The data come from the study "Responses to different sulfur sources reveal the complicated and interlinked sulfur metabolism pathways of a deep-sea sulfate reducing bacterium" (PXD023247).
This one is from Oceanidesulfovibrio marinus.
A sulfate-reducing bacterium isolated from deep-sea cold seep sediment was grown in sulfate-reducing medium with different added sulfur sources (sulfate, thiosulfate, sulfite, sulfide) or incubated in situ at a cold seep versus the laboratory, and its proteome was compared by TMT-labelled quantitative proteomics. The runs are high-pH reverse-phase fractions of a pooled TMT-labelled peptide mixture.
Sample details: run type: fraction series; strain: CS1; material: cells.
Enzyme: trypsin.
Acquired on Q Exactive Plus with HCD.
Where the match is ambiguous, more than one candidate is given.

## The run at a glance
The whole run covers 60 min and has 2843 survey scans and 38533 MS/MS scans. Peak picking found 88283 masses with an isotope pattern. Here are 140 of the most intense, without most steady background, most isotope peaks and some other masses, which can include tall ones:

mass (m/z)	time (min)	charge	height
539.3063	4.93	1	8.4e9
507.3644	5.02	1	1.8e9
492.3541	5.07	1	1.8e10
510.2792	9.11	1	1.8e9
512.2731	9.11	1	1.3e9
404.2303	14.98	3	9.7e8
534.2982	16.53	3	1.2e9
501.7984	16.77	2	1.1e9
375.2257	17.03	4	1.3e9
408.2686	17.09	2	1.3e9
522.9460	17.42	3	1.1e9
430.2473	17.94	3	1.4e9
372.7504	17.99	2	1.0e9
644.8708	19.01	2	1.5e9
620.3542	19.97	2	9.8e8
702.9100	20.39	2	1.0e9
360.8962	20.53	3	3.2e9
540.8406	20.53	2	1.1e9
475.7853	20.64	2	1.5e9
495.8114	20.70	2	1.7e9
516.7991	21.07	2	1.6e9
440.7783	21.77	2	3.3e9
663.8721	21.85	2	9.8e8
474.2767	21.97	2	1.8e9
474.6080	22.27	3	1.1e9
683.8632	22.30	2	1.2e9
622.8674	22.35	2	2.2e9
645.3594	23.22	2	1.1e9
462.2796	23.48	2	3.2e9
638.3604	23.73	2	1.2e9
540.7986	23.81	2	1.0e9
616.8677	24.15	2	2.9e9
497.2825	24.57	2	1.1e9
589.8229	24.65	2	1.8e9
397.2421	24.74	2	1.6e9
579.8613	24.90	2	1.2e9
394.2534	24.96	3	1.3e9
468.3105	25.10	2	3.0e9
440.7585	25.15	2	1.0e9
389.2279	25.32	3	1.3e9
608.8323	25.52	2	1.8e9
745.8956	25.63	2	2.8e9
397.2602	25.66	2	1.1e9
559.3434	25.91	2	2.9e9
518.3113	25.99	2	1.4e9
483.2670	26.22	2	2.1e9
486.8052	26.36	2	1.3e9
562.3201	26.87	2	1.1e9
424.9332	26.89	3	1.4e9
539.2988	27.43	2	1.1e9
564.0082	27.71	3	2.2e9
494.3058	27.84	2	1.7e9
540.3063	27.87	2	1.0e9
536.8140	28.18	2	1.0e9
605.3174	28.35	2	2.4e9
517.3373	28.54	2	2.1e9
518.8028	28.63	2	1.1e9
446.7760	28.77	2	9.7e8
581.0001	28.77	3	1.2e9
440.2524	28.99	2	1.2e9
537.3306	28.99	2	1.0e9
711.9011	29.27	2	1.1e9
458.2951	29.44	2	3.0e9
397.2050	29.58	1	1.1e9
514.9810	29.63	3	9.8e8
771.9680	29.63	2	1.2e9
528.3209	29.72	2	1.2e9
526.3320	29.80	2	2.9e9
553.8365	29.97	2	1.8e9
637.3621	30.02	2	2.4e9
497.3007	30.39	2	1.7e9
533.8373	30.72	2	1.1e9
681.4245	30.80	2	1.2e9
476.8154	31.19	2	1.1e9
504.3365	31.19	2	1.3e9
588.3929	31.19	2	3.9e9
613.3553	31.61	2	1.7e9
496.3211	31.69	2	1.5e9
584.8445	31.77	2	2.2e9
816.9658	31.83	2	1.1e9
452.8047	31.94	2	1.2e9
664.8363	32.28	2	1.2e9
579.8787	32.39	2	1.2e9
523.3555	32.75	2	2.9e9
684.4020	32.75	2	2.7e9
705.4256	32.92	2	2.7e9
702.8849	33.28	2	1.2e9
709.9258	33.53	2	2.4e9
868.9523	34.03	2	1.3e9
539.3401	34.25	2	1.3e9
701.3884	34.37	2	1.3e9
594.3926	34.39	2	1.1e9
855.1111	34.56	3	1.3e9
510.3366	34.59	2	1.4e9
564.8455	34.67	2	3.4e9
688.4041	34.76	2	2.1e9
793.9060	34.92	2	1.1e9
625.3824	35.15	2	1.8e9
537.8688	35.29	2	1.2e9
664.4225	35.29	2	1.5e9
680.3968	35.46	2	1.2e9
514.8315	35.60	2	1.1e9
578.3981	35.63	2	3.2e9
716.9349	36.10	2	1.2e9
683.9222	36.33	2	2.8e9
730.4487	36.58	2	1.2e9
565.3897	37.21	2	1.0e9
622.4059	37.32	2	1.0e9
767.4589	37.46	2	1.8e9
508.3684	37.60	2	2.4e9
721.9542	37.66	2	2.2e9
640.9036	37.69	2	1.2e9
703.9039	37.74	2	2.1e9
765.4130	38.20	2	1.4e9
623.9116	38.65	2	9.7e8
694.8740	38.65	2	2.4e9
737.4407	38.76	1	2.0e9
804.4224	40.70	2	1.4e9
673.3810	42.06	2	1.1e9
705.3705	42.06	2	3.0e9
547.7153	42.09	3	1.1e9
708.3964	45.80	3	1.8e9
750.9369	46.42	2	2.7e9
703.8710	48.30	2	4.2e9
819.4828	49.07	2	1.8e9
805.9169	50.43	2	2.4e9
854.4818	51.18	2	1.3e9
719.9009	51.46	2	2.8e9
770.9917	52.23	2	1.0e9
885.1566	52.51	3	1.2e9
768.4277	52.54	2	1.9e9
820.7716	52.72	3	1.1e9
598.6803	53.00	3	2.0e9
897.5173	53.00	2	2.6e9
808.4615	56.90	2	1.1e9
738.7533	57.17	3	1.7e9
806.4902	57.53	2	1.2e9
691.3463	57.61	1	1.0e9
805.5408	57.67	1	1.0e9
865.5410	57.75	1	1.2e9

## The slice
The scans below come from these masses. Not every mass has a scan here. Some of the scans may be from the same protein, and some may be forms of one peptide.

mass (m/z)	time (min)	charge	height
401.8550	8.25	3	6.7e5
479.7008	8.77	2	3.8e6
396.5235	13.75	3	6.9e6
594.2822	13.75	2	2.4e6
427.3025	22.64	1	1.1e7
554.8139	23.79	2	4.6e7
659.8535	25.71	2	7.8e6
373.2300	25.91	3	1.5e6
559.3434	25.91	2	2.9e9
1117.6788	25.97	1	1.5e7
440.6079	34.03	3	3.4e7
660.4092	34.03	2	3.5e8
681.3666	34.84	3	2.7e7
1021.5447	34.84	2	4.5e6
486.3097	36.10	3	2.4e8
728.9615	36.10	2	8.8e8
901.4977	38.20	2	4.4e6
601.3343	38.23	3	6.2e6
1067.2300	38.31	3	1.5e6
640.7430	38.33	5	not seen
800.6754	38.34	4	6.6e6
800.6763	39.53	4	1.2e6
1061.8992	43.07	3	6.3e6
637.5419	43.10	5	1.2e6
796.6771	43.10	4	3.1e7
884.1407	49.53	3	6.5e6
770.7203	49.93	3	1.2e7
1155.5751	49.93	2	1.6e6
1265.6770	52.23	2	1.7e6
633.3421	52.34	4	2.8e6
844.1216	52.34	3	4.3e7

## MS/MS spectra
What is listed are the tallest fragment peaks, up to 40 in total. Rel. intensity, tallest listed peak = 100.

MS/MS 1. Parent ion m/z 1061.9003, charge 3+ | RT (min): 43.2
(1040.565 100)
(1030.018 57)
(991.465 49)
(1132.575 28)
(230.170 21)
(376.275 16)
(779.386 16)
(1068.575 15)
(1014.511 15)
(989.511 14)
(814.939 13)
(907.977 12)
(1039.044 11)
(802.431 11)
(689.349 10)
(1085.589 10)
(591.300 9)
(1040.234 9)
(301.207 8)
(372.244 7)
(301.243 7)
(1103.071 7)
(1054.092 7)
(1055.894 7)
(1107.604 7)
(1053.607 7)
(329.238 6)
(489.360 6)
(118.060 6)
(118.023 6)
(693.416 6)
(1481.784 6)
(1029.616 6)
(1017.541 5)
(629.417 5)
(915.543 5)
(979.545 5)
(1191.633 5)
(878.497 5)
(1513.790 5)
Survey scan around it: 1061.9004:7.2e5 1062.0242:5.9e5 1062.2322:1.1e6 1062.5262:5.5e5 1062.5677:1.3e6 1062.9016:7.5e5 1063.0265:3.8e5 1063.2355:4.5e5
What each peak is: 230.170 whole tag; 301.207 b1+; 372.244 b2+; 376.275 y1+; 489.360 y2+; 629.417 y4-CH4SO+; 689.349 b5+; 693.416 y4+; 802.431 b6+; 814.939 b11++; 878.497 y6+; 907.977 b12++; 915.543 y7-CH4SO+; 979.545 y7+; 989.511 b13++; 1014.511 b8+; 1039.044 b14++; 1040.565 precursor-CH4SO+++; 1055.894 precursor-H2O+++; 1085.589 y14++; 1103.071 b15++; 1107.604 y8+; 1191.633 y16++
First choice: [TMT6plex]-AAGMELPDK[TMT6plex]QEWYVQTGQGM[Oxidation]LK[TMT6plex]
Certainty: 0.99
Protein: Tungsten ABC transporter substrate-binding protein (DQK91_04890, A0A6P1ZKL6)
Likely also present: [TMT6plex]-VM[Oxidation]DIEIADPDLC[Carbamidomethyl]PAYR, charge 2, m/z 1062.03; its peaks: 591.300 b3+; 779.386 y6+; 991.465 y8+; 1017.541 b7+; 1132.575 b8+

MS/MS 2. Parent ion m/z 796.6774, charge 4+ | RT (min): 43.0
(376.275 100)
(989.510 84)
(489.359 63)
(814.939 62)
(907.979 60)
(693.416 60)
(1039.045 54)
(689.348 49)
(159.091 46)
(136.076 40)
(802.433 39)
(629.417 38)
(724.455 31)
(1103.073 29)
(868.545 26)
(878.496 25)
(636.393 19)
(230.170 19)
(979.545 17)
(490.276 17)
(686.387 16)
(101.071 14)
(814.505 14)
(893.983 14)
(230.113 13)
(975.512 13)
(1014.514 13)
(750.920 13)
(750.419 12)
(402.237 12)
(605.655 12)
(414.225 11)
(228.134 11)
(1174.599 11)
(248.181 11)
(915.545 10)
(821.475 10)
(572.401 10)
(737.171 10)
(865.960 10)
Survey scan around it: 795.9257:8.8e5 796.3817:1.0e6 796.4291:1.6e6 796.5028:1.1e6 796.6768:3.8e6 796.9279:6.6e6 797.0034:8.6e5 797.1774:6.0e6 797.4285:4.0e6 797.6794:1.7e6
The same neutral mass as scan 1, in a different charge state and at about the same time. Recurring here: that scan's b13++, b14++, b15++, y1+, y2+, y4+, y6+ and y7+.
What each peak is: 101.071 Imm-Q; 136.076 Imm-Y; 159.091 Imm-W; 228.134 VQ internal; 230.113 QT internal; 230.170 whole tag; 376.275 y1+; 489.359 y2+; 490.276 y7++; 572.401 y3-CH4SO+; 629.417 y4-CH4SO+; 636.393 y3+; 686.387 b9++; 689.348 b5+; 693.416 y4+; 750.419 b10++; 750.920 b10++ 13C; 802.433 b6+; 814.939 b11++; 821.475 y5+; 878.496 y6+; 907.979 b12++; 915.545 y7-CH4SO+; 979.545 y7+; 989.510 b13++; 1014.514 b8+; 1039.045 b14++; 1103.073 b15++
First choice: [TMT6plex]-AAGMELPDK[TMT6plex]QEWYVQTGQGM[Oxidation]LK[TMT6plex]
Certainty: 0.99
Protein: Tungsten ABC transporter substrate-binding protein (DQK91_04890, A0A6P1ZKL6)

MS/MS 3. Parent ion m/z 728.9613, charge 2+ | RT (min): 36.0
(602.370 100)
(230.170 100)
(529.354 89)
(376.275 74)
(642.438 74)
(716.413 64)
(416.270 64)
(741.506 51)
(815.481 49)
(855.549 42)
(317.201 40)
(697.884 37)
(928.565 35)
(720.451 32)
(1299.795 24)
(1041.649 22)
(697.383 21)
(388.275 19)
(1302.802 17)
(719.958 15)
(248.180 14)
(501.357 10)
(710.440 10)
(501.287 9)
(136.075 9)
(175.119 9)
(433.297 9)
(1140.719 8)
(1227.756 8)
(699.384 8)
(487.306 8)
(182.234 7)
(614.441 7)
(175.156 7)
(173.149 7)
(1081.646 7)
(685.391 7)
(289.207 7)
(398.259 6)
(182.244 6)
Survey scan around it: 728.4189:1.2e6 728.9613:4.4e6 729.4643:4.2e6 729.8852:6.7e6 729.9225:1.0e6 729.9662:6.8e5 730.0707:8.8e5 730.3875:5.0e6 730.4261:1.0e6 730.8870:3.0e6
What each peak is: 230.170 whole tag; 289.207 a1+; 317.201 b1+; 376.275 y1+; 388.275 a2+; 398.259 b2-H2O+; 416.270 b2+; 487.306 y2-H2O+; 501.357 a3+; 529.354 b3+; 602.370 y3+; 614.441 a4+; 642.438 b4+; 699.384 y4-NH3+; 716.413 y4+; 719.958 precursor-H2O++; 720.451 precursor-NH3++; 741.506 b5+; 815.481 y5+; 855.549 b6+; 928.565 y6+; 1041.649 y7+; 1081.646 b8+; 1140.719 y8+
First choice: [TMT6plex]-SVIIVNPEK[TMT6plex]
Certainty: 0.99
Protein: Tungsten ABC transporter substrate-binding protein (DQK91_04890, A0A6P1ZKL6)

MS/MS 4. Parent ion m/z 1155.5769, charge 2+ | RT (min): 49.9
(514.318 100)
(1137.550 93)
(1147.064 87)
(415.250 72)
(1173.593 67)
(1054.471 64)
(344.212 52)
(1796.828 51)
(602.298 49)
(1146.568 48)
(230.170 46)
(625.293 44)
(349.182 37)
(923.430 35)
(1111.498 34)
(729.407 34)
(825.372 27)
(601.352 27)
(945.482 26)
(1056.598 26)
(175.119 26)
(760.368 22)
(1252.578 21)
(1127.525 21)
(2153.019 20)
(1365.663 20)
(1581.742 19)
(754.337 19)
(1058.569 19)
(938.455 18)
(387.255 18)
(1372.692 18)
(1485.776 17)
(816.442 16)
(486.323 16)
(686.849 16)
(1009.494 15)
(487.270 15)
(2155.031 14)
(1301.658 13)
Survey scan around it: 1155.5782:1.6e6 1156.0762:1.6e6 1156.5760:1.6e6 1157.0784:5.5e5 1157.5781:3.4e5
What each peak is: 175.119 y1+; 230.170 whole tag; 344.212 b1+; 349.182 y3+; 387.255 a2+; 415.250 b2+; 486.323 a3+; 514.318 b3+; 601.352 b4+; 625.293 y5+; 729.407 b5+; 754.337 y6+; 816.442 b6+; 825.372 y7+; 938.455 y8+; 945.482 b7+; 1009.494 y9+; 1058.569 b8+; 1137.550 y10+; 1146.568 precursor-H2O++; 1147.064 precursor-NH3++; 1173.593 b9+; 1252.578 y11+; 1301.658 b10+; 1365.663 y12+; 1372.692 b11+; 1485.776 b12+; 1581.742 y14+; 1796.828 y16+
First choice: [TMT6plex]-NAVSQSELDQALAEFESSR
Certainty: 0.99
Protein: Efflux transporter periplasmic adaptor subunit (DQK91_16990, A0A6P1ZD36)

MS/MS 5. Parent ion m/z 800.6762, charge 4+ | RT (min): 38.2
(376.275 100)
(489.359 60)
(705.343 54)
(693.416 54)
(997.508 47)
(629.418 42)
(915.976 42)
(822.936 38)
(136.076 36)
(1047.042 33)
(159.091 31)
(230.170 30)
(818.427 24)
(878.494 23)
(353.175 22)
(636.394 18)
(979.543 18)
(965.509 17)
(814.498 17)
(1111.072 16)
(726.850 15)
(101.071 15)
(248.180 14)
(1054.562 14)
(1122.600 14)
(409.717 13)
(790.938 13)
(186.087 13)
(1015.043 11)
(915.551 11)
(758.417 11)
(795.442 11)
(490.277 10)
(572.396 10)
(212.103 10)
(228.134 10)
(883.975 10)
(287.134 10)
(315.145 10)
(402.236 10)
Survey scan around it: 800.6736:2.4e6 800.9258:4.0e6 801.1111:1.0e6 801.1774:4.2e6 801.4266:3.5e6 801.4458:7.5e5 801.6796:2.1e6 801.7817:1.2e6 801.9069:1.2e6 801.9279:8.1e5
Compared with scan 2, the neutral mass is about 16.00 Da heavier. Shared peaks include that scan's y1+, y2+, y3+, y4+, y6+, y7+ and y7++. Moved by the same mass, divided by the ion's charge: scan 2's b5+ to 705.343, b6+ to 818.427, b10++ to 758.417, b11++ to 822.936, b12++ to 915.976.
What each peak is: 101.071 Imm-Q; 136.076 Imm-Y; 159.091 Imm-W; 186.087 GQ internal; 228.134 VQ internal; 230.170 whole tag; 287.134 QTG internal; 376.275 y1+; 489.359 y2+; 490.277 y7++; 572.396 y3-CH4SO+; 629.418 y4-CH4SO+; 636.394 y3+; 693.416 y4+; 705.343 b5+; 758.417 b10++; 814.498 y6-CH4SO+; 818.427 b6+; 822.936 b11++; 878.494 y6+; 915.551 y7-CH4SO+; 915.976 b12++; 979.543 y7+; 997.508 b13++; 1047.042 b14++; 1111.072 b15++
First choice: [TMT6plex]-AAGM[Oxidation]ELPDK[TMT6plex]QEWYVQTGQGM[Oxidation]LK[TMT6plex]
Certainty: 0.99
Protein: Tungsten ABC transporter substrate-binding protein (DQK91_04890, A0A6P1ZKL6)

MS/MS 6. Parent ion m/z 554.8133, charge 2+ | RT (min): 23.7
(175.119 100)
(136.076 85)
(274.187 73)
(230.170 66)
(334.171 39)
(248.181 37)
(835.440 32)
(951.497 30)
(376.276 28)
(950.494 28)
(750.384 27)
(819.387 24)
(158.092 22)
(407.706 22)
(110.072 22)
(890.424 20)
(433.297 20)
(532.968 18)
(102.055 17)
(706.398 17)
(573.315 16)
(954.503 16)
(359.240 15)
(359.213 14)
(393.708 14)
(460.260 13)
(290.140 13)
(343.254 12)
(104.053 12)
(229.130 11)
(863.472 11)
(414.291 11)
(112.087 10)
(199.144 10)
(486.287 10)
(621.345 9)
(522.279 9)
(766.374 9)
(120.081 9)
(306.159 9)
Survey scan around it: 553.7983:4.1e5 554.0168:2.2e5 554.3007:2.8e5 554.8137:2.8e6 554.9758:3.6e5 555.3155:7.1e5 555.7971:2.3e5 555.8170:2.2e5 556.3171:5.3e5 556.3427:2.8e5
What each peak is: 102.055 Imm-E; 112.087 Imm-R-NH3; 136.076 Imm-Y; 158.092 y1-NH3+; 175.119 y1+; 230.170 whole tag; 274.187 y2+; 343.254 b1+; 414.291 b2+; 706.398 b4+; 766.374 y6+; 835.440 b5+
First choice: [TMT6plex]-LAYEEVR
Certainty: 0.80
Alternatives: other 0.20
Protein: Ribonucleoside triphosphate reductase (E8L03_12815, A0ABX6NGK4), if the peptide is right
Likely also present: [TMT6plex]-EYVEIAR, charge 2, m/z 554.81; its peaks: 359.240 y3+; 522.279 b2+; 621.345 b3+; 750.384 b4+; 863.472 b5+

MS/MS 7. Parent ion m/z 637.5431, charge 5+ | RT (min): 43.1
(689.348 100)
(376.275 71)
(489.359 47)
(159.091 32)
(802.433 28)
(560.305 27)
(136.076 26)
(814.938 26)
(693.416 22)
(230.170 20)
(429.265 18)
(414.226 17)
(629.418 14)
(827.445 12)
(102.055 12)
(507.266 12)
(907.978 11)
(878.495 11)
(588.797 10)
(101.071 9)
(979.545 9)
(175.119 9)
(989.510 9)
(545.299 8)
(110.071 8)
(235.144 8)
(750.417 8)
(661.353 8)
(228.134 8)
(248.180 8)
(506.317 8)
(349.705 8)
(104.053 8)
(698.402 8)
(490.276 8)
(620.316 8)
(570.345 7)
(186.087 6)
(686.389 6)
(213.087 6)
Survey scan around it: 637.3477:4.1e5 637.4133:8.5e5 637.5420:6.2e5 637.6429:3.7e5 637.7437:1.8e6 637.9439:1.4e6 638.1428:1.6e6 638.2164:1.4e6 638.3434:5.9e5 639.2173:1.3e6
Same neutral mass as scan 1, in a different charge state and at about the same time. The peaks in common include that scan's b11++, b12++, b13++, y1+, y2+, y4+, y6+ and y7+.
What each peak is: 101.071 Imm-Q; 102.055 Imm-E; 104.053 Imm-M; 136.076 Imm-Y; 159.091 Imm-W; 186.087 GQ internal; 213.087 PD internal; 228.134 VQ internal; 230.170 whole tag; 376.275 y1+; 429.265 b3+; 489.359 y2+; 490.276 y7++; 545.299 y8-H2O++; 560.305 b4+; 570.345 PDK[TMT6plex] internal; 629.418 y4-CH4SO+; 661.353 a5+; 686.389 b9++; 689.348 b5+; 693.416 y4+; 698.402 PDK[TMT6plex]Q internal; 750.417 b10++; 802.433 b6+; 814.938 b11++; 827.445 PDK[TMT6plex]QE internal; 878.495 y6+; 907.978 b12++; 979.545 y7+; 989.510 b13++
First choice: [TMT6plex]-AAGMELPDK[TMT6plex]QEWYVQTGQGM[Oxidation]LK[TMT6plex]
Certainty: 0.99
Protein: Tungsten ABC transporter substrate-binding protein (DQK91_04890, A0A6P1ZKL6)

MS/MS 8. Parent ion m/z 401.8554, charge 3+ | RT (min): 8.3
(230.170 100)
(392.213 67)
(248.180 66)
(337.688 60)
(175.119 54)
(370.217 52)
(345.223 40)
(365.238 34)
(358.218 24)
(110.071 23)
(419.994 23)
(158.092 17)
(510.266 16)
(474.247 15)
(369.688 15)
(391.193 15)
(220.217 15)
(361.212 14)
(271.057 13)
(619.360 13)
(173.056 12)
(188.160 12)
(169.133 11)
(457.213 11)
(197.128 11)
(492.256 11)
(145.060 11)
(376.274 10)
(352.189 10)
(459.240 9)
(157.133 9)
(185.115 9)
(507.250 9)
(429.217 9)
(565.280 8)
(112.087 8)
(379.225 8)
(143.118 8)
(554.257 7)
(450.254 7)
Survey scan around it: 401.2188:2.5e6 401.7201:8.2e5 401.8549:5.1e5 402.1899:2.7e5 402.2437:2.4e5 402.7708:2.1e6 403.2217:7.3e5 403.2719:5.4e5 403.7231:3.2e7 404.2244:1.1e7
What each peak is: 112.087 Imm-R-NH3; 158.092 y1-NH3+; 175.119 y1+; 230.170 whole tag; 391.193 y3+; 565.280 b3+
First choice: [TMT6plex]-DGYTM[Oxidation]TDR
Certainty: 0.90
Protein: Tungsten ABC transporter substrate-binding protein (DQK91_04890, A0A6P1ZKL6)

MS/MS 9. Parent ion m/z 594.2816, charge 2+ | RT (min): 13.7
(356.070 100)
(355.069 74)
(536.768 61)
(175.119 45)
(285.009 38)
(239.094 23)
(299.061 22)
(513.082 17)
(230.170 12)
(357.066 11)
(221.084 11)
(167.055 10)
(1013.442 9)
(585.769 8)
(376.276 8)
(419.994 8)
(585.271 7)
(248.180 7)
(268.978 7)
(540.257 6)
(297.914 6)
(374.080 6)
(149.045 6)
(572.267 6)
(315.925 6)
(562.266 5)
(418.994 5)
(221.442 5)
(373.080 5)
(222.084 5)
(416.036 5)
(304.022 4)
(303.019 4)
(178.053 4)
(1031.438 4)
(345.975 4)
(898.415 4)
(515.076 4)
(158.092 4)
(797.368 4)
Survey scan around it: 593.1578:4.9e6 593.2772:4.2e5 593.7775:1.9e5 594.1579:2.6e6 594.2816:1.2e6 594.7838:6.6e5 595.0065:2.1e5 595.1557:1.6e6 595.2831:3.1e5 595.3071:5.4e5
What each peak is: 158.092 y1-NH3+; 175.119 y1+; 230.170 whole tag; 585.271 precursor-H2O++; 585.769 precursor-NH3++; 797.368 b5+; 898.415 b6+; 1013.442 b7+
First choice: [TMT6plex]-DGYTMTDR
Certainty: 0.90
Protein: Tungsten ABC transporter substrate-binding protein (DQK91_04890, A0A6P1ZKL6)

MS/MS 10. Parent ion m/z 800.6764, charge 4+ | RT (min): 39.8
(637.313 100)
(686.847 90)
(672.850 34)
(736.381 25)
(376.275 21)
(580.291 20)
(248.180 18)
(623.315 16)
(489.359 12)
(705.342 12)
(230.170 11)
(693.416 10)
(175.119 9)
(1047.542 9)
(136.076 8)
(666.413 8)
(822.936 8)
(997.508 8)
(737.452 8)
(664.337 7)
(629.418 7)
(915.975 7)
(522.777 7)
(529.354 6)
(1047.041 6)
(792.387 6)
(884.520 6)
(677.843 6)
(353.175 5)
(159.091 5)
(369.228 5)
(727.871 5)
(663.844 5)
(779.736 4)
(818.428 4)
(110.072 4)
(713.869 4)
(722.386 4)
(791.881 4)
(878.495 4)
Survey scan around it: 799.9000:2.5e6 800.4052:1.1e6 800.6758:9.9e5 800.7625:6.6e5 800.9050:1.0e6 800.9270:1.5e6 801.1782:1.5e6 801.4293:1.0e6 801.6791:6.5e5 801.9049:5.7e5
The same precursor as scan 5, but 2 min later. Recurring here: scan 5's b11++, b12++, b13++, b14++, y1+, y2+, y4+ and y6+.
What each peak is: 136.076 Imm-Y; 159.091 Imm-W; 230.170 whole tag; 376.275 y1+; 489.359 y2+; 629.418 y4-CH4SO+; 693.416 y4+; 705.342 b5+; 818.428 b6+; 822.936 b11++; 878.495 y6+; 915.975 b12++; 997.508 b13++; 1047.041 b14++; 1047.542 b14++ 13C
First choice: [TMT6plex]-AAGM[Oxidation]ELPDK[TMT6plex]QEWYVQTGQGM[Oxidation]LK[TMT6plex]
Certainty: 0.90
Protein: Tungsten ABC transporter substrate-binding protein (DQK91_04890, A0A6P1ZKL6)

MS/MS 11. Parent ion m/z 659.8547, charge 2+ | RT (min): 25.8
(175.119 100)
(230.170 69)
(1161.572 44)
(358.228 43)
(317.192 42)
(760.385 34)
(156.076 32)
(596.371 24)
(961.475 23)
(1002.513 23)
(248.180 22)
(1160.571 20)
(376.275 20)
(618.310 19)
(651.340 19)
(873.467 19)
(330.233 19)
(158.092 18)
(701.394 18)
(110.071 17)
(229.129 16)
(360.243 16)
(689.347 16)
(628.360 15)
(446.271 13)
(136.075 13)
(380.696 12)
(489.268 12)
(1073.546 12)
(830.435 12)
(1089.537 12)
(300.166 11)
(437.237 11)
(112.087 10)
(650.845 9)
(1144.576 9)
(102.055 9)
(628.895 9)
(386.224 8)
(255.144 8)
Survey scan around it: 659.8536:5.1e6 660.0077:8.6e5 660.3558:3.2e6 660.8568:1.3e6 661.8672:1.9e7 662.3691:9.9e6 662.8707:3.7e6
What each peak is: 102.055 Imm-E; 112.087 Imm-R-NH3; 158.092 y1-NH3+; 175.119 y1+; 229.129 y2-NH3+; 230.170 whole tag; 300.166 y3-NH3+; 317.192 y3+; 330.233 a1+; 358.228 b1+; 489.268 b2+; 618.310 b3+; 650.845 precursor-H2O++; 651.340 precursor-NH3++; 689.347 b4+; 701.394 y7+; 760.385 b5+; 830.435 y8+; 873.467 b6+; 961.475 y9+; 1002.513 b7+; 1073.546 b8+; 1144.576 b9+
First choice: [TMT6plex]-QMEAALEAAR
Certainty: 0.99
Protein: Efflux transporter periplasmic adaptor subunit (DQK91_16990, A0A6P1ZD36)

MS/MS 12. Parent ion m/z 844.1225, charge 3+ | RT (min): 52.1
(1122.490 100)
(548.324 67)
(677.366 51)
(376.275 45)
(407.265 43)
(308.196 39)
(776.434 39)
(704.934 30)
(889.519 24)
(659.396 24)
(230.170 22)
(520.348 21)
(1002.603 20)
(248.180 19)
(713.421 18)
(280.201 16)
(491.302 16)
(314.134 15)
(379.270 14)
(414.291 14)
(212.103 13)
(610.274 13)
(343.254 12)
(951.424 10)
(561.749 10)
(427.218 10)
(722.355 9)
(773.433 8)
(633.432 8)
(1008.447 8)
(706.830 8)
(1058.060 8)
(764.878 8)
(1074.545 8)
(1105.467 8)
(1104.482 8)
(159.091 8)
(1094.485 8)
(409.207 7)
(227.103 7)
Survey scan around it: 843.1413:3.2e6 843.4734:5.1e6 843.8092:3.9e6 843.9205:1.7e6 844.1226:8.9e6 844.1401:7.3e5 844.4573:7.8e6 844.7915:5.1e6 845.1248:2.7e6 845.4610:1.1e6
What each peak is: 212.103 NP internal; 230.170 whole tag; 308.196 PPL internal; 376.275 y1+; 407.265 PPLV internal; 491.302 y2+; 520.348 PPLVI internal; 548.324 y3+; 633.432 PPLVIL internal; 677.366 y4+; 704.934 y11++; 722.355 b4+; 776.434 y5+; 889.519 y6+; 951.424 b6+; 1002.603 y7+; 1008.447 b7+; 1104.482 b8-H2O+; 1105.467 b8-NH3+; 1122.490 b8+
First choice: [TMT6plex]-YEAENN[Deamidated]GNPPLVILVEGDK[TMT6plex]
Certainty: 0.85
Alternatives: [TMT6plex]-YEAEN[Deamidated]NGNPPLVILVEGDK[TMT6plex] 0.10
Protein: Tungsten ABC transporter substrate-binding protein (DQK91_04890, A0A6P1ZKL6)

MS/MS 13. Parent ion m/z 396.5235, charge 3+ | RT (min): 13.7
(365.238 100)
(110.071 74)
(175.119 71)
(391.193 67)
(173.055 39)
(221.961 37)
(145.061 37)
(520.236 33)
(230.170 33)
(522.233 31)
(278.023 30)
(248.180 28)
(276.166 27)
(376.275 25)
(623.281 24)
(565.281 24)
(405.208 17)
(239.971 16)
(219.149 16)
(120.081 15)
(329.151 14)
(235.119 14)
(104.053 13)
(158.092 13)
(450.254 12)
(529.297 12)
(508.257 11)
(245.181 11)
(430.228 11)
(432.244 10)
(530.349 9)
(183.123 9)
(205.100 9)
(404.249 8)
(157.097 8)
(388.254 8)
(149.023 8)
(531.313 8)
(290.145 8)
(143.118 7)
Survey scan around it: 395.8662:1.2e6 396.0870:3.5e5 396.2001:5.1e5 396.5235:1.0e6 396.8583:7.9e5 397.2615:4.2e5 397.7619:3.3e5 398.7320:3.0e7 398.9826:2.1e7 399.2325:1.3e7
Against scan 8, this peptide measures about 16.00 Da lighter. The peaks in common include scan 8's b3+, y1+ and y3+.
What each peak is: 104.053 Imm-M; 158.092 y1-NH3+; 175.119 y1+; 230.170 whole tag; 290.145 y2+; 391.193 y3+; 522.233 y4+; 565.281 b3+; 623.281 y5+
First choice: [TMT6plex]-DGYTMTDR
Certainty: 0.98
Protein: Tungsten ABC transporter substrate-binding protein (DQK91_04890, A0A6P1ZKL6)

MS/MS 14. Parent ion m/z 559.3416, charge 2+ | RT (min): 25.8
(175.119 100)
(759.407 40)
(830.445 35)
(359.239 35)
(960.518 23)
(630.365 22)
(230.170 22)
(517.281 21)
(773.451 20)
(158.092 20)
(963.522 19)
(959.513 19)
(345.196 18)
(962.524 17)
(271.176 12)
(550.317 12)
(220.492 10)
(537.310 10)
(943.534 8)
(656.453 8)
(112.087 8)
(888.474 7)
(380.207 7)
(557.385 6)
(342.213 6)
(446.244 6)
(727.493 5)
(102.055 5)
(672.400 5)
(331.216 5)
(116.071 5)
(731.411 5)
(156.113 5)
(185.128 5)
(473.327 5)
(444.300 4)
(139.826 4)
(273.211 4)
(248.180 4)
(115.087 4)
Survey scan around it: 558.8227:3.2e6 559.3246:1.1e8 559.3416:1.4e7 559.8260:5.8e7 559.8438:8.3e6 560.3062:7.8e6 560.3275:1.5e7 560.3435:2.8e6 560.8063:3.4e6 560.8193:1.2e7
What each peak is: 102.055 Imm-E; 112.087 Imm-R-NH3; 158.092 y1-NH3+; 175.119 y1+; 230.170 whole tag; 331.216 b1+; 444.300 b2+; 557.385 b3+; 656.453 b4+; 727.493 b5+
First choice: [TMT6plex]-TILVASER
Certainty: 0.99
Protein: Tungsten ABC transporter substrate-binding protein (DQK91_04890, A0A6P1ZKL6)
Likely also present: [TMT6plex]-DTAIEALR, charge 2, m/z 559.32; its peaks: 359.239 y3+; 446.244 b2+; 517.281 b3+; 630.365 b4+; 672.400 y6+; 759.407 b5+; 773.451 y7+; 830.445 b6+

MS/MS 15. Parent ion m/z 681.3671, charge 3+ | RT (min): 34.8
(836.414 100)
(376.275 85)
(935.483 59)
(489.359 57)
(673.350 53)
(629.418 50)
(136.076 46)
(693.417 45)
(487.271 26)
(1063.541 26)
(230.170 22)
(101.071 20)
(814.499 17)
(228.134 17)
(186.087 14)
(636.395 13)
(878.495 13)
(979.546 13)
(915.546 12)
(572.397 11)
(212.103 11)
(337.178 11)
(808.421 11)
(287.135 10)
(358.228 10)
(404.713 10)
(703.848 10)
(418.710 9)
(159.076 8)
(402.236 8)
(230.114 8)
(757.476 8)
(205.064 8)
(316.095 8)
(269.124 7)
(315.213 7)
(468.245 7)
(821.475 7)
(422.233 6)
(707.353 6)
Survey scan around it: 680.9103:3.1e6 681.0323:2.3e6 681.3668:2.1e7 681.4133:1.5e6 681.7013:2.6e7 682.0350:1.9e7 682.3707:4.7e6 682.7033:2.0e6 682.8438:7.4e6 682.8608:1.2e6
Relative to scan 1, the neutral mass is about 1141.60 Da lighter. The peaks in common include scan 1's y1+, y2+, y4+, y6+ and y7+.
What each peak is: 101.071 Imm-Q; 136.076 Imm-Y; 159.076 TG internal; 186.087 GQ internal; 205.064 GM[Oxidation] internal; 212.103 QT-H2O internal; 228.134 VQ internal; 230.114 QT internal; 230.170 whole tag; 269.124 QTG-H2O internal; 287.135 QTG internal; 358.228 b1+; 376.275 y1+; 487.271 b2+; 489.359 y2+; 572.397 y3-CH4SO+; 629.418 y4-CH4SO+; 636.395 y3+; 673.350 b3+; 693.417 y4+; 757.476 y5-CH4SO+; 808.421 a4+; 814.499 y6-CH4SO+; 821.475 y5+; 836.414 b4+; 878.495 y6+; 915.546 y7-CH4SO+; 935.483 b5+; 979.546 y7+; 1063.541 b6+
First choice: [TMT6plex]-QEWYVQTGQGM[Oxidation]LK[TMT6plex]
Certainty: 0.99
Protein: Tungsten ABC transporter substrate-binding protein (DQK91_04890, A0A6P1ZKL6)

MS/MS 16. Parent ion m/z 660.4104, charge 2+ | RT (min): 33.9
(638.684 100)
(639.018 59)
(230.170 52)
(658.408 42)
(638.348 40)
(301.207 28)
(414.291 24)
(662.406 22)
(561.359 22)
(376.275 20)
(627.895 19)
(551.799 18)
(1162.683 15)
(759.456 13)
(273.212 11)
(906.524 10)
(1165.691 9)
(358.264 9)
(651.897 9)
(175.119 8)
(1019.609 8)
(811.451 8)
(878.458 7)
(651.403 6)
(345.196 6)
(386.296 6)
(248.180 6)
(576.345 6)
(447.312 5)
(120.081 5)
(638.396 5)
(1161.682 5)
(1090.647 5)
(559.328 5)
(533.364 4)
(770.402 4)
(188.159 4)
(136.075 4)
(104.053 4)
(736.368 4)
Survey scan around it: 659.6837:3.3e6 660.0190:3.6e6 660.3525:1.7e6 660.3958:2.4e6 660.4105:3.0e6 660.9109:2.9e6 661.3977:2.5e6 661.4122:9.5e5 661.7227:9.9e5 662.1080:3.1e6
What each peak is: 120.081 Imm-F; 230.170 whole tag; 273.212 a1+; 301.207 b1+; 358.264 y1-H2O+; 376.275 y1+; 386.296 a2+; 414.291 b2+; 447.312 y2+; 533.364 a3+; 561.359 b3+; 651.403 precursor-H2O++; 651.897 precursor-NH3++; 658.408 y4+; 662.406 b4+; 759.456 b5+; 906.524 y6+; 1019.609 y7+
First choice: [TMT6plex]-ALFTPNAK[TMT6plex]
Certainty: 0.99
Protein: Tungsten ABC transporter substrate-binding protein (DQK91_04890, A0A6P1ZKL6)

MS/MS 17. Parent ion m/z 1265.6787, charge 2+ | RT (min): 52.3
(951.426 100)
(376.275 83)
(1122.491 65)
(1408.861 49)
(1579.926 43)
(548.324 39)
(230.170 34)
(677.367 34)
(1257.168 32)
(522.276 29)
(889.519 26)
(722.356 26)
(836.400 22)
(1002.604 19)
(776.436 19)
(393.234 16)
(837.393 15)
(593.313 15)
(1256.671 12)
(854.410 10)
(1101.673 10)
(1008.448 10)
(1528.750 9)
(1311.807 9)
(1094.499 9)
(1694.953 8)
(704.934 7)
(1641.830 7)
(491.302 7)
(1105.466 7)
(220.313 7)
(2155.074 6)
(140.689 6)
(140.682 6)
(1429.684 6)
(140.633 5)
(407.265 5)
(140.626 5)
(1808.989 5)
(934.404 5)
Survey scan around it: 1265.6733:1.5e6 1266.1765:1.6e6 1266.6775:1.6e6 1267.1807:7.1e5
Same neutral mass as scan 12, at another charge and at about the same time. Recurring here: that scan's y1+, y2+, y3+, y4+, y5+, y6+, y7+ and y11++.
What each peak is: 230.170 whole tag; 376.275 y1+; 393.234 b1+; 407.265 PPLV internal; 491.302 y2+; 522.276 b2+; 548.324 y3+; 593.313 b3+; 677.367 y4+; 704.934 y11++; 722.356 b4+; 776.436 y5+; 836.400 b5+; 889.519 y6+; 934.404 b6-NH3+; 951.426 b6+; 1002.604 y7+; 1008.448 b7+; 1094.499 a8+; 1101.673 y8+; 1105.466 b8-NH3+; 1122.491 b8+; 1256.671 precursor-H2O++; 1257.168 precursor-NH3++; 1311.807 y10+; 1408.861 y11+; 1429.684 b11+; 1528.750 b12+; 1579.926 y13+; 1641.830 b13+; 1694.953 y14+; 1808.989 y15+; 2155.074 b18+
First choice: [TMT6plex]-YEAENN[Deamidated]GNPPLVILVEGDK[TMT6plex]
Certainty: 0.99
Protein: Tungsten ABC transporter substrate-binding protein (DQK91_04890, A0A6P1ZKL6)

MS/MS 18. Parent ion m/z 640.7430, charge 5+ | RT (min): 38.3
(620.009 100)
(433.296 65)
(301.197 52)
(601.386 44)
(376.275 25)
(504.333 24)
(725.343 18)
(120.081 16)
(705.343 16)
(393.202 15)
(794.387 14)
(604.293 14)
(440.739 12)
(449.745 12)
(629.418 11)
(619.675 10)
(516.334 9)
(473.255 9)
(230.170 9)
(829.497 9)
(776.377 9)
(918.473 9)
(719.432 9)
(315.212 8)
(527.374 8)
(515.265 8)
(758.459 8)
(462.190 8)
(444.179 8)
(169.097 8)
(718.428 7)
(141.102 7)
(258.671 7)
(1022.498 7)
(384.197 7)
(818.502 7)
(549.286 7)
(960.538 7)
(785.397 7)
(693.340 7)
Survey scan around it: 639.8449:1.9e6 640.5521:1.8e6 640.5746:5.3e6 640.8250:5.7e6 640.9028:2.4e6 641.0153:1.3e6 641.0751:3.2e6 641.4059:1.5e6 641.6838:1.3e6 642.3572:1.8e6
What each peak is: 230.170 whole tag; 376.275 y1+; 629.418 y4-CH4SO+; 705.343 b5+
First choice: [TMT6plex]-AAGM[Oxidation]ELPDK[TMT6plex]QEWYVQTGQGM[Oxidation]LK[TMT6plex]
Certainty: 0.60
Alternatives: [TMT6plex]-RLGIRGLYLM[Oxidation]PHMHNPTTAC[Carbamidomethyl]MGAK[TMT6plex] 0.05; other 0.35
Protein: Tungsten ABC transporter substrate-binding protein (DQK91_04890, A0A6P1ZKL6), if the peptide is right

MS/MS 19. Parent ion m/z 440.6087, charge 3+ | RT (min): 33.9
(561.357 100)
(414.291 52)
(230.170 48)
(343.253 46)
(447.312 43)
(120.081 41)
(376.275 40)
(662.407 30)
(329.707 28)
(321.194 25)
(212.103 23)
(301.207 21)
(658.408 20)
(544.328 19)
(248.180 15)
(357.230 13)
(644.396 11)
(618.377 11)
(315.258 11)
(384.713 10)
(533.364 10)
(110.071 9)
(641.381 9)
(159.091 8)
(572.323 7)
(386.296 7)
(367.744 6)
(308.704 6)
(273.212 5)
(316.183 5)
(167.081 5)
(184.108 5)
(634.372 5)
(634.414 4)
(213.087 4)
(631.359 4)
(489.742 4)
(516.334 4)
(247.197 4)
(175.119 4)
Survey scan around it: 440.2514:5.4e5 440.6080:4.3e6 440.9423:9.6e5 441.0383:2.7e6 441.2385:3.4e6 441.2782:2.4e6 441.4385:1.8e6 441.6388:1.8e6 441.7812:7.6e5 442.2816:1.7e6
Same neutral mass as scan 16, in a different charge state and at about the same time. Shared peaks include that scan's b1+, b2+, b3+, b4+, y1+, y2+ and y4+.
What each peak is: 120.081 Imm-F; 184.108 PN-CO internal; 212.103 PN internal; 230.170 whole tag; 273.212 a1+; 301.207 b1+; 321.194 y4-NH3++; 329.707 y4++; 376.275 y1+; 386.296 a2+; 414.291 b2+; 447.312 y2+; 533.364 a3+; 544.328 y3-NH3+; 561.357 b3+; 634.414 a4+; 641.381 y4-NH3+; 644.396 b4-H2O+; 658.408 y4+; 662.407 b4+
First choice: [TMT6plex]-ALFTPNAK[TMT6plex]
Certainty: 0.99
Protein: Tungsten ABC transporter substrate-binding protein (DQK91_04890, A0A6P1ZKL6)

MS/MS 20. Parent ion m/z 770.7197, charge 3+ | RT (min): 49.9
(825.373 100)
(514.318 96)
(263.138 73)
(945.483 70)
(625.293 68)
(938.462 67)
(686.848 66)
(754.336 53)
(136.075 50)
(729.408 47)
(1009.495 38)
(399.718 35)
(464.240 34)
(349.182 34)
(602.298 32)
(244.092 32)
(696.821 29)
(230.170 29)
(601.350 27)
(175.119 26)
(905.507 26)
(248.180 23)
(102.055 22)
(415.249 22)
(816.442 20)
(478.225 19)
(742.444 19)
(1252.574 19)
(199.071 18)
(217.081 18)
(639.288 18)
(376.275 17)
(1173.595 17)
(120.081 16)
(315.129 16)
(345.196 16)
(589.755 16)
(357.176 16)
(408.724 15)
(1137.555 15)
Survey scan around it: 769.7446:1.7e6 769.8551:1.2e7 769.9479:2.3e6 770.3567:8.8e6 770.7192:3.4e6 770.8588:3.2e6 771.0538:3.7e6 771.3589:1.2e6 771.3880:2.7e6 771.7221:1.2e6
Same neutral mass as scan 4, at another charge and at about the same time. Shared peaks include scan 4's y3+, y5+, y6+, y7+, y8+, y9+, y10+ and y11+.
What each peak is: 102.055 Imm-E; 120.081 Imm-F; 175.119 y1+; 199.071 SE-H2O internal; 217.081 SE internal; 230.170 whole tag; 244.092 DQ internal; 315.129 DQA internal; 349.182 y3+; 357.176 LDQ internal; 415.249 b2+; 478.225 y4+; 514.318 b3+; 601.350 b4+; 625.293 y5+; 729.408 b5+; 754.336 y6+; 816.442 b6+; 825.373 y7+; 938.462 y8+; 945.483 b7+; 1009.495 y9+; 1137.555 y10+; 1173.595 b9+; 1252.574 y11+
First choice: [TMT6plex]-NAVSQSELDQALAEFESSR
Certainty: 0.99
Protein: Efflux transporter periplasmic adaptor subunit (DQK91_16990, A0A6P1ZD36)

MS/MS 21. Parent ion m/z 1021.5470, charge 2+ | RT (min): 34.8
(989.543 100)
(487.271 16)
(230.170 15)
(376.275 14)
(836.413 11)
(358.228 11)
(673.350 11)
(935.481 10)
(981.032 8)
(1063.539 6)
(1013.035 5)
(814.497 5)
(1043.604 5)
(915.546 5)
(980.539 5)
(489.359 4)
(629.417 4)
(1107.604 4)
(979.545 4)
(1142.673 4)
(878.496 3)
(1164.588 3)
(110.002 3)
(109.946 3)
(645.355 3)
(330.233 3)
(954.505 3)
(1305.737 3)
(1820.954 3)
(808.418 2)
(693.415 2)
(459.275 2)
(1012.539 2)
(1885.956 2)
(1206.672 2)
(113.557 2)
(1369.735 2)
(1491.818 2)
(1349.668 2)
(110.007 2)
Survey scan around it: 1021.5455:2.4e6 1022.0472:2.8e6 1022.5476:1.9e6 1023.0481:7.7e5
The same neutral mass as scan 15, at another charge and at about the same time. Recurring here: scan 15's b4+, b5+, b6+, y1+, y2+, y4+, y6+ and y7+.
What each peak is: 230.170 whole tag; 330.233 a1+; 358.228 b1+; 376.275 y1+; 459.275 a2+; 487.271 b2+; 489.359 y2+; 629.417 y4-CH4SO+; 645.355 a3+; 673.350 b3+; 693.415 y4+; 808.418 a4+; 814.497 y6-CH4SO+; 836.413 b4+; 878.496 y6+; 915.546 y7-CH4SO+; 935.481 b5+; 979.545 y7+; 989.543 precursor-CH4SO++; 1012.539 precursor-H2O++; 1013.035 precursor-NH3++; 1043.604 y8-CH4SO+; 1063.539 b6+; 1107.604 y8+; 1142.673 y9-CH4SO+; 1164.588 b7+; 1206.672 y9+; 1305.737 y10-CH4SO+; 1349.668 b9+; 1369.735 y10+; 1491.818 y11-CH4SO+
First choice: [TMT6plex]-QEWYVQTGQGM[Oxidation]LK[TMT6plex]
Certainty: 0.99
Protein: Tungsten ABC transporter substrate-binding protein (DQK91_04890, A0A6P1ZKL6)

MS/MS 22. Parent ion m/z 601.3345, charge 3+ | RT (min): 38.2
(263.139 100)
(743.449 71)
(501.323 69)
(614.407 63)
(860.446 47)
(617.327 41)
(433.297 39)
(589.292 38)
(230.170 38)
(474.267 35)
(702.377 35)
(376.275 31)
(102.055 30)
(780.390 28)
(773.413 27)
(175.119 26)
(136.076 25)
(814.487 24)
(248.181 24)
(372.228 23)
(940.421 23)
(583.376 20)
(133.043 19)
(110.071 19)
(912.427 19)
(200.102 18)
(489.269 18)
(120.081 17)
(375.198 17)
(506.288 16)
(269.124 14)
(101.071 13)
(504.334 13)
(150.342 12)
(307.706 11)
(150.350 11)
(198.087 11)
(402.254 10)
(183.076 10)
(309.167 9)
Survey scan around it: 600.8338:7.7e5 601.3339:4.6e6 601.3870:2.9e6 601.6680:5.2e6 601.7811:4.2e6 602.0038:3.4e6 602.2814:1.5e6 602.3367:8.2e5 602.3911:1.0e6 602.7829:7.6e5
What each peak is: 101.071 Imm-Q; 102.055 Imm-E; 175.119 y1+; 200.102 AQ internal; 230.170 whole tag; 375.198 y3+; 402.254 b2+; 474.267 y4+; 501.323 b3+; 589.292 y5+; 614.407 b4+; 702.377 y6+; 743.449 b5+; 773.413 y7+; 814.487 b6+; 860.446 y8+
First choice: [TMT6plex]-ATVIEAQSALDVAER
Certainty: 0.99
Protein: Efflux transporter periplasmic adaptor subunit (DQK91_16990, A0A6P1ZD36)

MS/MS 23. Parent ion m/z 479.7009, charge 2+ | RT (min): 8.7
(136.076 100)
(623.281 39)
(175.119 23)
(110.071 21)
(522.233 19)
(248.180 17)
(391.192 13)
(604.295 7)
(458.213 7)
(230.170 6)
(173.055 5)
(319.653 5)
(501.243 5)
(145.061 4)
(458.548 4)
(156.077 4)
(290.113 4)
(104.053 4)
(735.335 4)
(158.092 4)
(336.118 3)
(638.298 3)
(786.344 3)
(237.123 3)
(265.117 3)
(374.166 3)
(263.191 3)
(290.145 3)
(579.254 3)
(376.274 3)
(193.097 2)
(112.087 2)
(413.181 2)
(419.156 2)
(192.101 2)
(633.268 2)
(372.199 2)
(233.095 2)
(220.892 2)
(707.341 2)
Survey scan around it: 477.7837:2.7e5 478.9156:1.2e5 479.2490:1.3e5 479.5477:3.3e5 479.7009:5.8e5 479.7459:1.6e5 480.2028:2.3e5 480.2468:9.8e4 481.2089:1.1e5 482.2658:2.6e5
Compared with scan 13, the neutral mass is about 229.16 Da lighter. The peaks in common include that scan's y1+, y2+, y3+, y4+ and y5+. Shifted by that mass: that scan's b3+ to 336.118.
What each peak is: 104.053 Imm-M; 112.087 Imm-R-NH3; 136.076 Imm-Y; 145.061 a2+; 158.092 y1-NH3+; 173.055 b2+; 175.119 y1+; 233.095 TM internal; 237.123 YT-CO internal; 265.117 YT internal; 290.145 y2+; 336.118 b3+; 374.166 y3-NH3+; 391.192 y3+; 413.181 y7-H2O++; 419.156 b4-H2O+; 522.233 y4+; 623.281 y5+; 786.344 y6+
First choice: DGYTMTDR
Certainty: 0.99
Protein: Tungsten ABC transporter substrate-binding protein (DQK91_04890, A0A6P1ZKL6)

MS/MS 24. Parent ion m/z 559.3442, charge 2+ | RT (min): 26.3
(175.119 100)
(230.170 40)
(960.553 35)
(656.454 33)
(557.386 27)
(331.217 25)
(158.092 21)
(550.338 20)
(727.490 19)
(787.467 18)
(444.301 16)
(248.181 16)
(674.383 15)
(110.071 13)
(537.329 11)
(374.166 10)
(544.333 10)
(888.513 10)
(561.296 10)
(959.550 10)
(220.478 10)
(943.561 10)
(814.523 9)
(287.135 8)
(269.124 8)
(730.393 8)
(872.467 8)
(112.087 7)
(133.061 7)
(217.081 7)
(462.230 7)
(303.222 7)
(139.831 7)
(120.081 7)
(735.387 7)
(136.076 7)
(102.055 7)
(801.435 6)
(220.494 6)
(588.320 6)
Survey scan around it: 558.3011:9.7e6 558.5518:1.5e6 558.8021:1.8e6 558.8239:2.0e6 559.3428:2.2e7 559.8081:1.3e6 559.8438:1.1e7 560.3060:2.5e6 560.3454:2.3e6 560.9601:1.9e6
The same precursor as scan 14. The peaks in common include scan 14's b1+, b2+, b3+, b4+, b5+ and y1+.
What each peak is: 102.055 Imm-E; 112.087 Imm-R-NH3; 158.092 y1-NH3+; 175.119 y1+; 217.081 SE internal; 230.170 whole tag; 287.135 y2-NH3+; 303.222 a1+; 331.217 b1+; 374.166 y3-NH3+; 444.301 b2+; 462.230 y4+; 550.338 precursor-H2O++; 557.386 b3+; 561.296 y5+; 656.454 b4+; 674.383 y6+; 727.490 b5+; 787.467 y7+; 814.523 b6+; 943.561 b7+
First choice: [TMT6plex]-TILVASER
Certainty: 0.99
Protein: Tungsten ABC transporter substrate-binding protein (DQK91_04890, A0A6P1ZKL6)

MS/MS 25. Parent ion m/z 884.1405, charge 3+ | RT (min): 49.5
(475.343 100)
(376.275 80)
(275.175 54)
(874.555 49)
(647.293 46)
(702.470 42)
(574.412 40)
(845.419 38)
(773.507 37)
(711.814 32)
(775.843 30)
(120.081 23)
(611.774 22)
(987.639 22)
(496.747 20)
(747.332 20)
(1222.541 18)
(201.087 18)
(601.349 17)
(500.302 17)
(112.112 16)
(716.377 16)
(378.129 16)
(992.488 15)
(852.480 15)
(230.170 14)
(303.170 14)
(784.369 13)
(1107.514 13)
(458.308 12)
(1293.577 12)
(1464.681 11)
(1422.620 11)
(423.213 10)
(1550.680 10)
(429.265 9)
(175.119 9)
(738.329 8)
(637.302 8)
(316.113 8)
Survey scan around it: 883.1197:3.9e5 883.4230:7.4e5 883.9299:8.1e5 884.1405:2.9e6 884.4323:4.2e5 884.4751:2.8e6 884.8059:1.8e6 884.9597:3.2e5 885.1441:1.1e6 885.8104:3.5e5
What each peak is: 120.081 Imm-F; 201.087 AE internal; 230.170 whole tag; 316.113 DAE internal; 376.275 y1+; 378.129 FDD internal; 429.265 b3+; 475.343 y2+; 500.302 b4+; 574.412 y3+; 601.349 b5+; 702.470 y4+; 716.377 b6+; 773.507 y5+; 845.419 b7+; 874.555 y6+; 987.639 y7+; 992.488 b8+; 1107.514 b9+; 1222.541 b10+; 1293.577 b11+; 1422.620 b12+; 1550.680 b14+
First choice: [TMT6plex]-AGAATDEFDDAEAGLLTAQVVK[TMT6plex]
Certainty: 0.99
Protein: Ribonucleoside triphosphate reductase (E8L03_12815, A0ABX6NGK4)

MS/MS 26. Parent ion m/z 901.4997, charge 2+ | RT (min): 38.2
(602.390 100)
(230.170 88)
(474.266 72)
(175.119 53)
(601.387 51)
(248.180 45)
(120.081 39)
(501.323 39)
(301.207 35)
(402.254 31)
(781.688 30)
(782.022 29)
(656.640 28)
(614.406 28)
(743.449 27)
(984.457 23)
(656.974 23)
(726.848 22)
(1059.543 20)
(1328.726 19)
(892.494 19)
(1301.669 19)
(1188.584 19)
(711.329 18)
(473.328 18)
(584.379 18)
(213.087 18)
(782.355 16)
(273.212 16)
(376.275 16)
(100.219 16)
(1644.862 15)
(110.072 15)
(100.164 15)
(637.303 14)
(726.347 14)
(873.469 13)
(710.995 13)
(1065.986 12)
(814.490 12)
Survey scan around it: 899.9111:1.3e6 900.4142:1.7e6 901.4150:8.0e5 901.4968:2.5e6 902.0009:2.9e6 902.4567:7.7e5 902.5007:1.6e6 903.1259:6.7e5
Same neutral mass as scan 22, in a different charge state and at about the same time. Recurring here: scan 22's b2+, b3+, b4+, b5+, b6+, y1+ and y4+.
What each peak is: 175.119 y1+; 230.170 whole tag; 273.212 a1+; 301.207 b1+; 402.254 b2+; 473.328 a3+; 474.266 y4+; 501.323 b3+; 614.406 b4+; 743.449 b5+; 814.490 b6+; 892.494 precursor-H2O++; 1059.543 y10+; 1188.584 y11+; 1301.669 y12+; 1328.726 b11+
First choice: [TMT6plex]-ATVIEAQSALDVAER
Certainty: 0.99
Protein: Efflux transporter periplasmic adaptor subunit (DQK91_16990, A0A6P1ZD36)

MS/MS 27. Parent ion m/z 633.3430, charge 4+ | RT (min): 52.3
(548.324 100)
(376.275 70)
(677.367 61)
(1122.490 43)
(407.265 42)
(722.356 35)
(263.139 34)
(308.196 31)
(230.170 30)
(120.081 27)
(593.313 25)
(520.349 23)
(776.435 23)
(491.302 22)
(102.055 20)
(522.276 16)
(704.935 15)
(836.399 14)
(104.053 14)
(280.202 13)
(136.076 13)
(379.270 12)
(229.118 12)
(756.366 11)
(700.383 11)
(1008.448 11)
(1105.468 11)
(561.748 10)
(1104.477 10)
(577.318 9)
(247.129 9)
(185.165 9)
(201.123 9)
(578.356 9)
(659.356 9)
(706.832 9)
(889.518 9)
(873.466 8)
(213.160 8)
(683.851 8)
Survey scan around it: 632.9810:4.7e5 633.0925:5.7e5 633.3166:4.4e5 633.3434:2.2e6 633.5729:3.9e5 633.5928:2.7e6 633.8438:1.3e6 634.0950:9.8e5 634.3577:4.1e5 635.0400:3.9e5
The same neutral mass as scan 17, at another charge and at about the same time. Shared peaks include scan 17's b8+, y1+, y2+, y3+, y4+, y5+, y6+ and y11++.
What each peak is: 102.055 Imm-E; 136.076 Imm-Y; 185.165 LV-CO internal; 201.123 VE-CO internal; 213.160 LV internal; 229.118 VE internal; 230.170 whole tag; 308.196 PPL internal; 376.275 y1+; 407.265 PPLV internal; 491.302 y2+; 520.349 PPLVI internal; 522.276 b2+; 548.324 y3+; 593.313 b3+; 659.356 y4-H2O+; 677.367 y4+; 704.935 y11++; 722.356 b4+; 776.435 y5+; 836.399 b5+; 889.518 y6+; 1008.448 b7+; 1104.477 b8-H2O+; 1105.468 b8-NH3+; 1122.490 b8+
First choice: [TMT6plex]-YEAENN[Deamidated]GNPPLVILVEGDK[TMT6plex]
Certainty: 0.95
Protein: Tungsten ABC transporter substrate-binding protein (DQK91_04890, A0A6P1ZKL6)

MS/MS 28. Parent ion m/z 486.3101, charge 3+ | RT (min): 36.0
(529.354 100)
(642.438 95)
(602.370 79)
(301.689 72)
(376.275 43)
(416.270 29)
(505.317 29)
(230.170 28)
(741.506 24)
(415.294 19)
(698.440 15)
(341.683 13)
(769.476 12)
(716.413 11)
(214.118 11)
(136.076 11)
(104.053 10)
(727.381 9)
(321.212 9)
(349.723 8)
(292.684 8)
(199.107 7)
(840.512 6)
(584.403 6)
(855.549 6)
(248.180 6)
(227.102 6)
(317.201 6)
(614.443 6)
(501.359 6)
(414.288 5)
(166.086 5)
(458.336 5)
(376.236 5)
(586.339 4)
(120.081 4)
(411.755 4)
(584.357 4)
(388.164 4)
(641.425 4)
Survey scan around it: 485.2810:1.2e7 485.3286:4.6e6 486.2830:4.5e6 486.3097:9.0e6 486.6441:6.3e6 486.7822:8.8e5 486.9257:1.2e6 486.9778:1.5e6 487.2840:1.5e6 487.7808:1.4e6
The same neutral mass as scan 3, in a different charge state and at about the same time. Shared peaks include scan 3's b2+, b3+, b4+, b5+, b6+, y1+, y3+ and y4+.
What each peak is: 199.107 PE-CO internal; 214.118 VN internal; 227.102 PE internal; 230.170 whole tag; 292.684 y3-H2O++; 301.689 y3++; 317.201 b1+; 376.275 y1+; 416.270 b2+; 501.359 a3+; 505.317 y2+; 529.354 b3+; 584.357 y3-H2O+; 602.370 y3+; 614.443 a4+; 642.438 b4+; 716.413 y4+; 741.506 b5+; 855.549 b6+
First choice: [TMT6plex]-SVIIVNPEK[TMT6plex]
Certainty: 0.99
Protein: Tungsten ABC transporter substrate-binding protein (DQK91_04890, A0A6P1ZKL6)

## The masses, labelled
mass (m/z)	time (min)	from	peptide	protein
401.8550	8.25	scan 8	[TMT6plex]-DGYTM[Oxidation]TDR	Tungsten ABC transporter substrate-binding protein (A0A6P1ZKL6)
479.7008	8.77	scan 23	DGYTMTDR	Tungsten ABC transporter substrate-binding protein (A0A6P1ZKL6)
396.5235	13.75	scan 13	[TMT6plex]-DGYTMTDR	Tungsten ABC transporter substrate-binding protein (A0A6P1ZKL6)
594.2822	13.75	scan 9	[TMT6plex]-DGYTMTDR	Tungsten ABC transporter substrate-binding protein (A0A6P1ZKL6)
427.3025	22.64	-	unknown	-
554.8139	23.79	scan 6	[TMT6plex]-LAYEEVR (uncertain)	Ribonucleoside triphosphate reductase (A0ABX6NGK4), if the peptide is right
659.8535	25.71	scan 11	[TMT6plex]-QMEAALEAAR	Efflux transporter periplasmic adaptor subunit (A0A6P1ZD36)
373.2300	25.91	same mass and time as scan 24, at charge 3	[TMT6plex]-TILVASER	Tungsten ABC transporter substrate-binding protein (A0A6P1ZKL6)
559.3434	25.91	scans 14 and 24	[TMT6plex]-TILVASER	Tungsten ABC transporter substrate-binding protein (A0A6P1ZKL6)
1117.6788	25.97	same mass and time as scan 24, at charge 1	[TMT6plex]-TILVASER	Tungsten ABC transporter substrate-binding protein (A0A6P1ZKL6)
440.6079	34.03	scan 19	[TMT6plex]-ALFTPNAK[TMT6plex]	Tungsten ABC transporter substrate-binding protein (A0A6P1ZKL6)
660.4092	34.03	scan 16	[TMT6plex]-ALFTPNAK[TMT6plex]	Tungsten ABC transporter substrate-binding protein (A0A6P1ZKL6)
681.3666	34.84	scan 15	[TMT6plex]-QEWYVQTGQGM[Oxidation]LK[TMT6plex]	Tungsten ABC transporter substrate-binding protein (A0A6P1ZKL6)
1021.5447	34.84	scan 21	[TMT6plex]-QEWYVQTGQGM[Oxidation]LK[TMT6plex]	Tungsten ABC transporter substrate-binding protein (A0A6P1ZKL6)
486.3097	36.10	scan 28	[TMT6plex]-SVIIVNPEK[TMT6plex]	Tungsten ABC transporter substrate-binding protein (A0A6P1ZKL6)
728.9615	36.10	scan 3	[TMT6plex]-SVIIVNPEK[TMT6plex]	Tungsten ABC transporter substrate-binding protein (A0A6P1ZKL6)
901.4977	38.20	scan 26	[TMT6plex]-ATVIEAQSALDVAER	Efflux transporter periplasmic adaptor subunit (A0A6P1ZD36)
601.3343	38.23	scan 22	[TMT6plex]-ATVIEAQSALDVAER	Efflux transporter periplasmic adaptor subunit (A0A6P1ZD36)
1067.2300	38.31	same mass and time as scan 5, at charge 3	[TMT6plex]-AAGM[Oxidation]ELPDK[TMT6plex]QEWYVQTGQGM[Oxidation]LK[TMT6plex]	Tungsten ABC transporter substrate-binding protein (A0A6P1ZKL6)
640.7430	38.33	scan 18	[TMT6plex]-AAGM[Oxidation]ELPDK[TMT6plex]QEWYVQTGQGM[Oxidation]LK[TMT6plex] (uncertain)	Tungsten ABC transporter substrate-binding protein (A0A6P1ZKL6), if the peptide is right
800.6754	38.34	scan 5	[TMT6plex]-AAGM[Oxidation]ELPDK[TMT6plex]QEWYVQTGQGM[Oxidation]LK[TMT6plex]	Tungsten ABC transporter substrate-binding protein (A0A6P1ZKL6)
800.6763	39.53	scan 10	[TMT6plex]-AAGM[Oxidation]ELPDK[TMT6plex]QEWYVQTGQGM[Oxidation]LK[TMT6plex]	Tungsten ABC transporter substrate-binding protein (A0A6P1ZKL6)
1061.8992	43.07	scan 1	[TMT6plex]-AAGMELPDK[TMT6plex]QEWYVQTGQGM[Oxidation]LK[TMT6plex]	Tungsten ABC transporter substrate-binding protein (A0A6P1ZKL6)
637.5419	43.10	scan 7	[TMT6plex]-AAGMELPDK[TMT6plex]QEWYVQTGQGM[Oxidation]LK[TMT6plex]	Tungsten ABC transporter substrate-binding protein (A0A6P1ZKL6)
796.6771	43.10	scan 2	[TMT6plex]-AAGMELPDK[TMT6plex]QEWYVQTGQGM[Oxidation]LK[TMT6plex]	Tungsten ABC transporter substrate-binding protein (A0A6P1ZKL6)
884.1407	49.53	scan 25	[TMT6plex]-AGAATDEFDDAEAGLLTAQVVK[TMT6plex]	Ribonucleoside triphosphate reductase (A0ABX6NGK4)
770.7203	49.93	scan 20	[TMT6plex]-NAVSQSELDQALAEFESSR	Efflux transporter periplasmic adaptor subunit (A0A6P1ZD36)
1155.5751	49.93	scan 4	[TMT6plex]-NAVSQSELDQALAEFESSR	Efflux transporter periplasmic adaptor subunit (A0A6P1ZD36)
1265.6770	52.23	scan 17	[TMT6plex]-YEAENN[Deamidated]GNPPLVILVEGDK[TMT6plex]	Tungsten ABC transporter substrate-binding protein (A0A6P1ZKL6)
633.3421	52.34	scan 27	[TMT6plex]-YEAENN[Deamidated]GNPPLVILVEGDK[TMT6plex]	Tungsten ABC transporter substrate-binding protein (A0A6P1ZKL6)
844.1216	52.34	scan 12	[TMT6plex]-YEAENN[Deamidated]GNPPLVILVEGDK[TMT6plex] (site uncertain)	Tungsten ABC transporter substrate-binding protein (A0A6P1ZKL6)

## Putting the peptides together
- Scans 1, 2, 3, 5, 7, 8, 9, 10, 12, 13, 14, 15, 16, 17, 19, 21, 23, 24, 27 and 28: 7 peptides of Tungsten ABC transporter substrate-binding protein (DQK91_04890, A0A6P1ZKL6). These scans cover residues 157-194, 200-218, 225-233 and 267-274 of its 274 residues. Scan 18 may belong here too.
- Scans 4, 11, 20, 22 and 26: 3 peptides of Efflux transporter periplasmic adaptor subunit (DQK91_16990, A0A6P1ZD36). These scans cover residues 120-134, 146-164 and 176-185 of its 435 residues.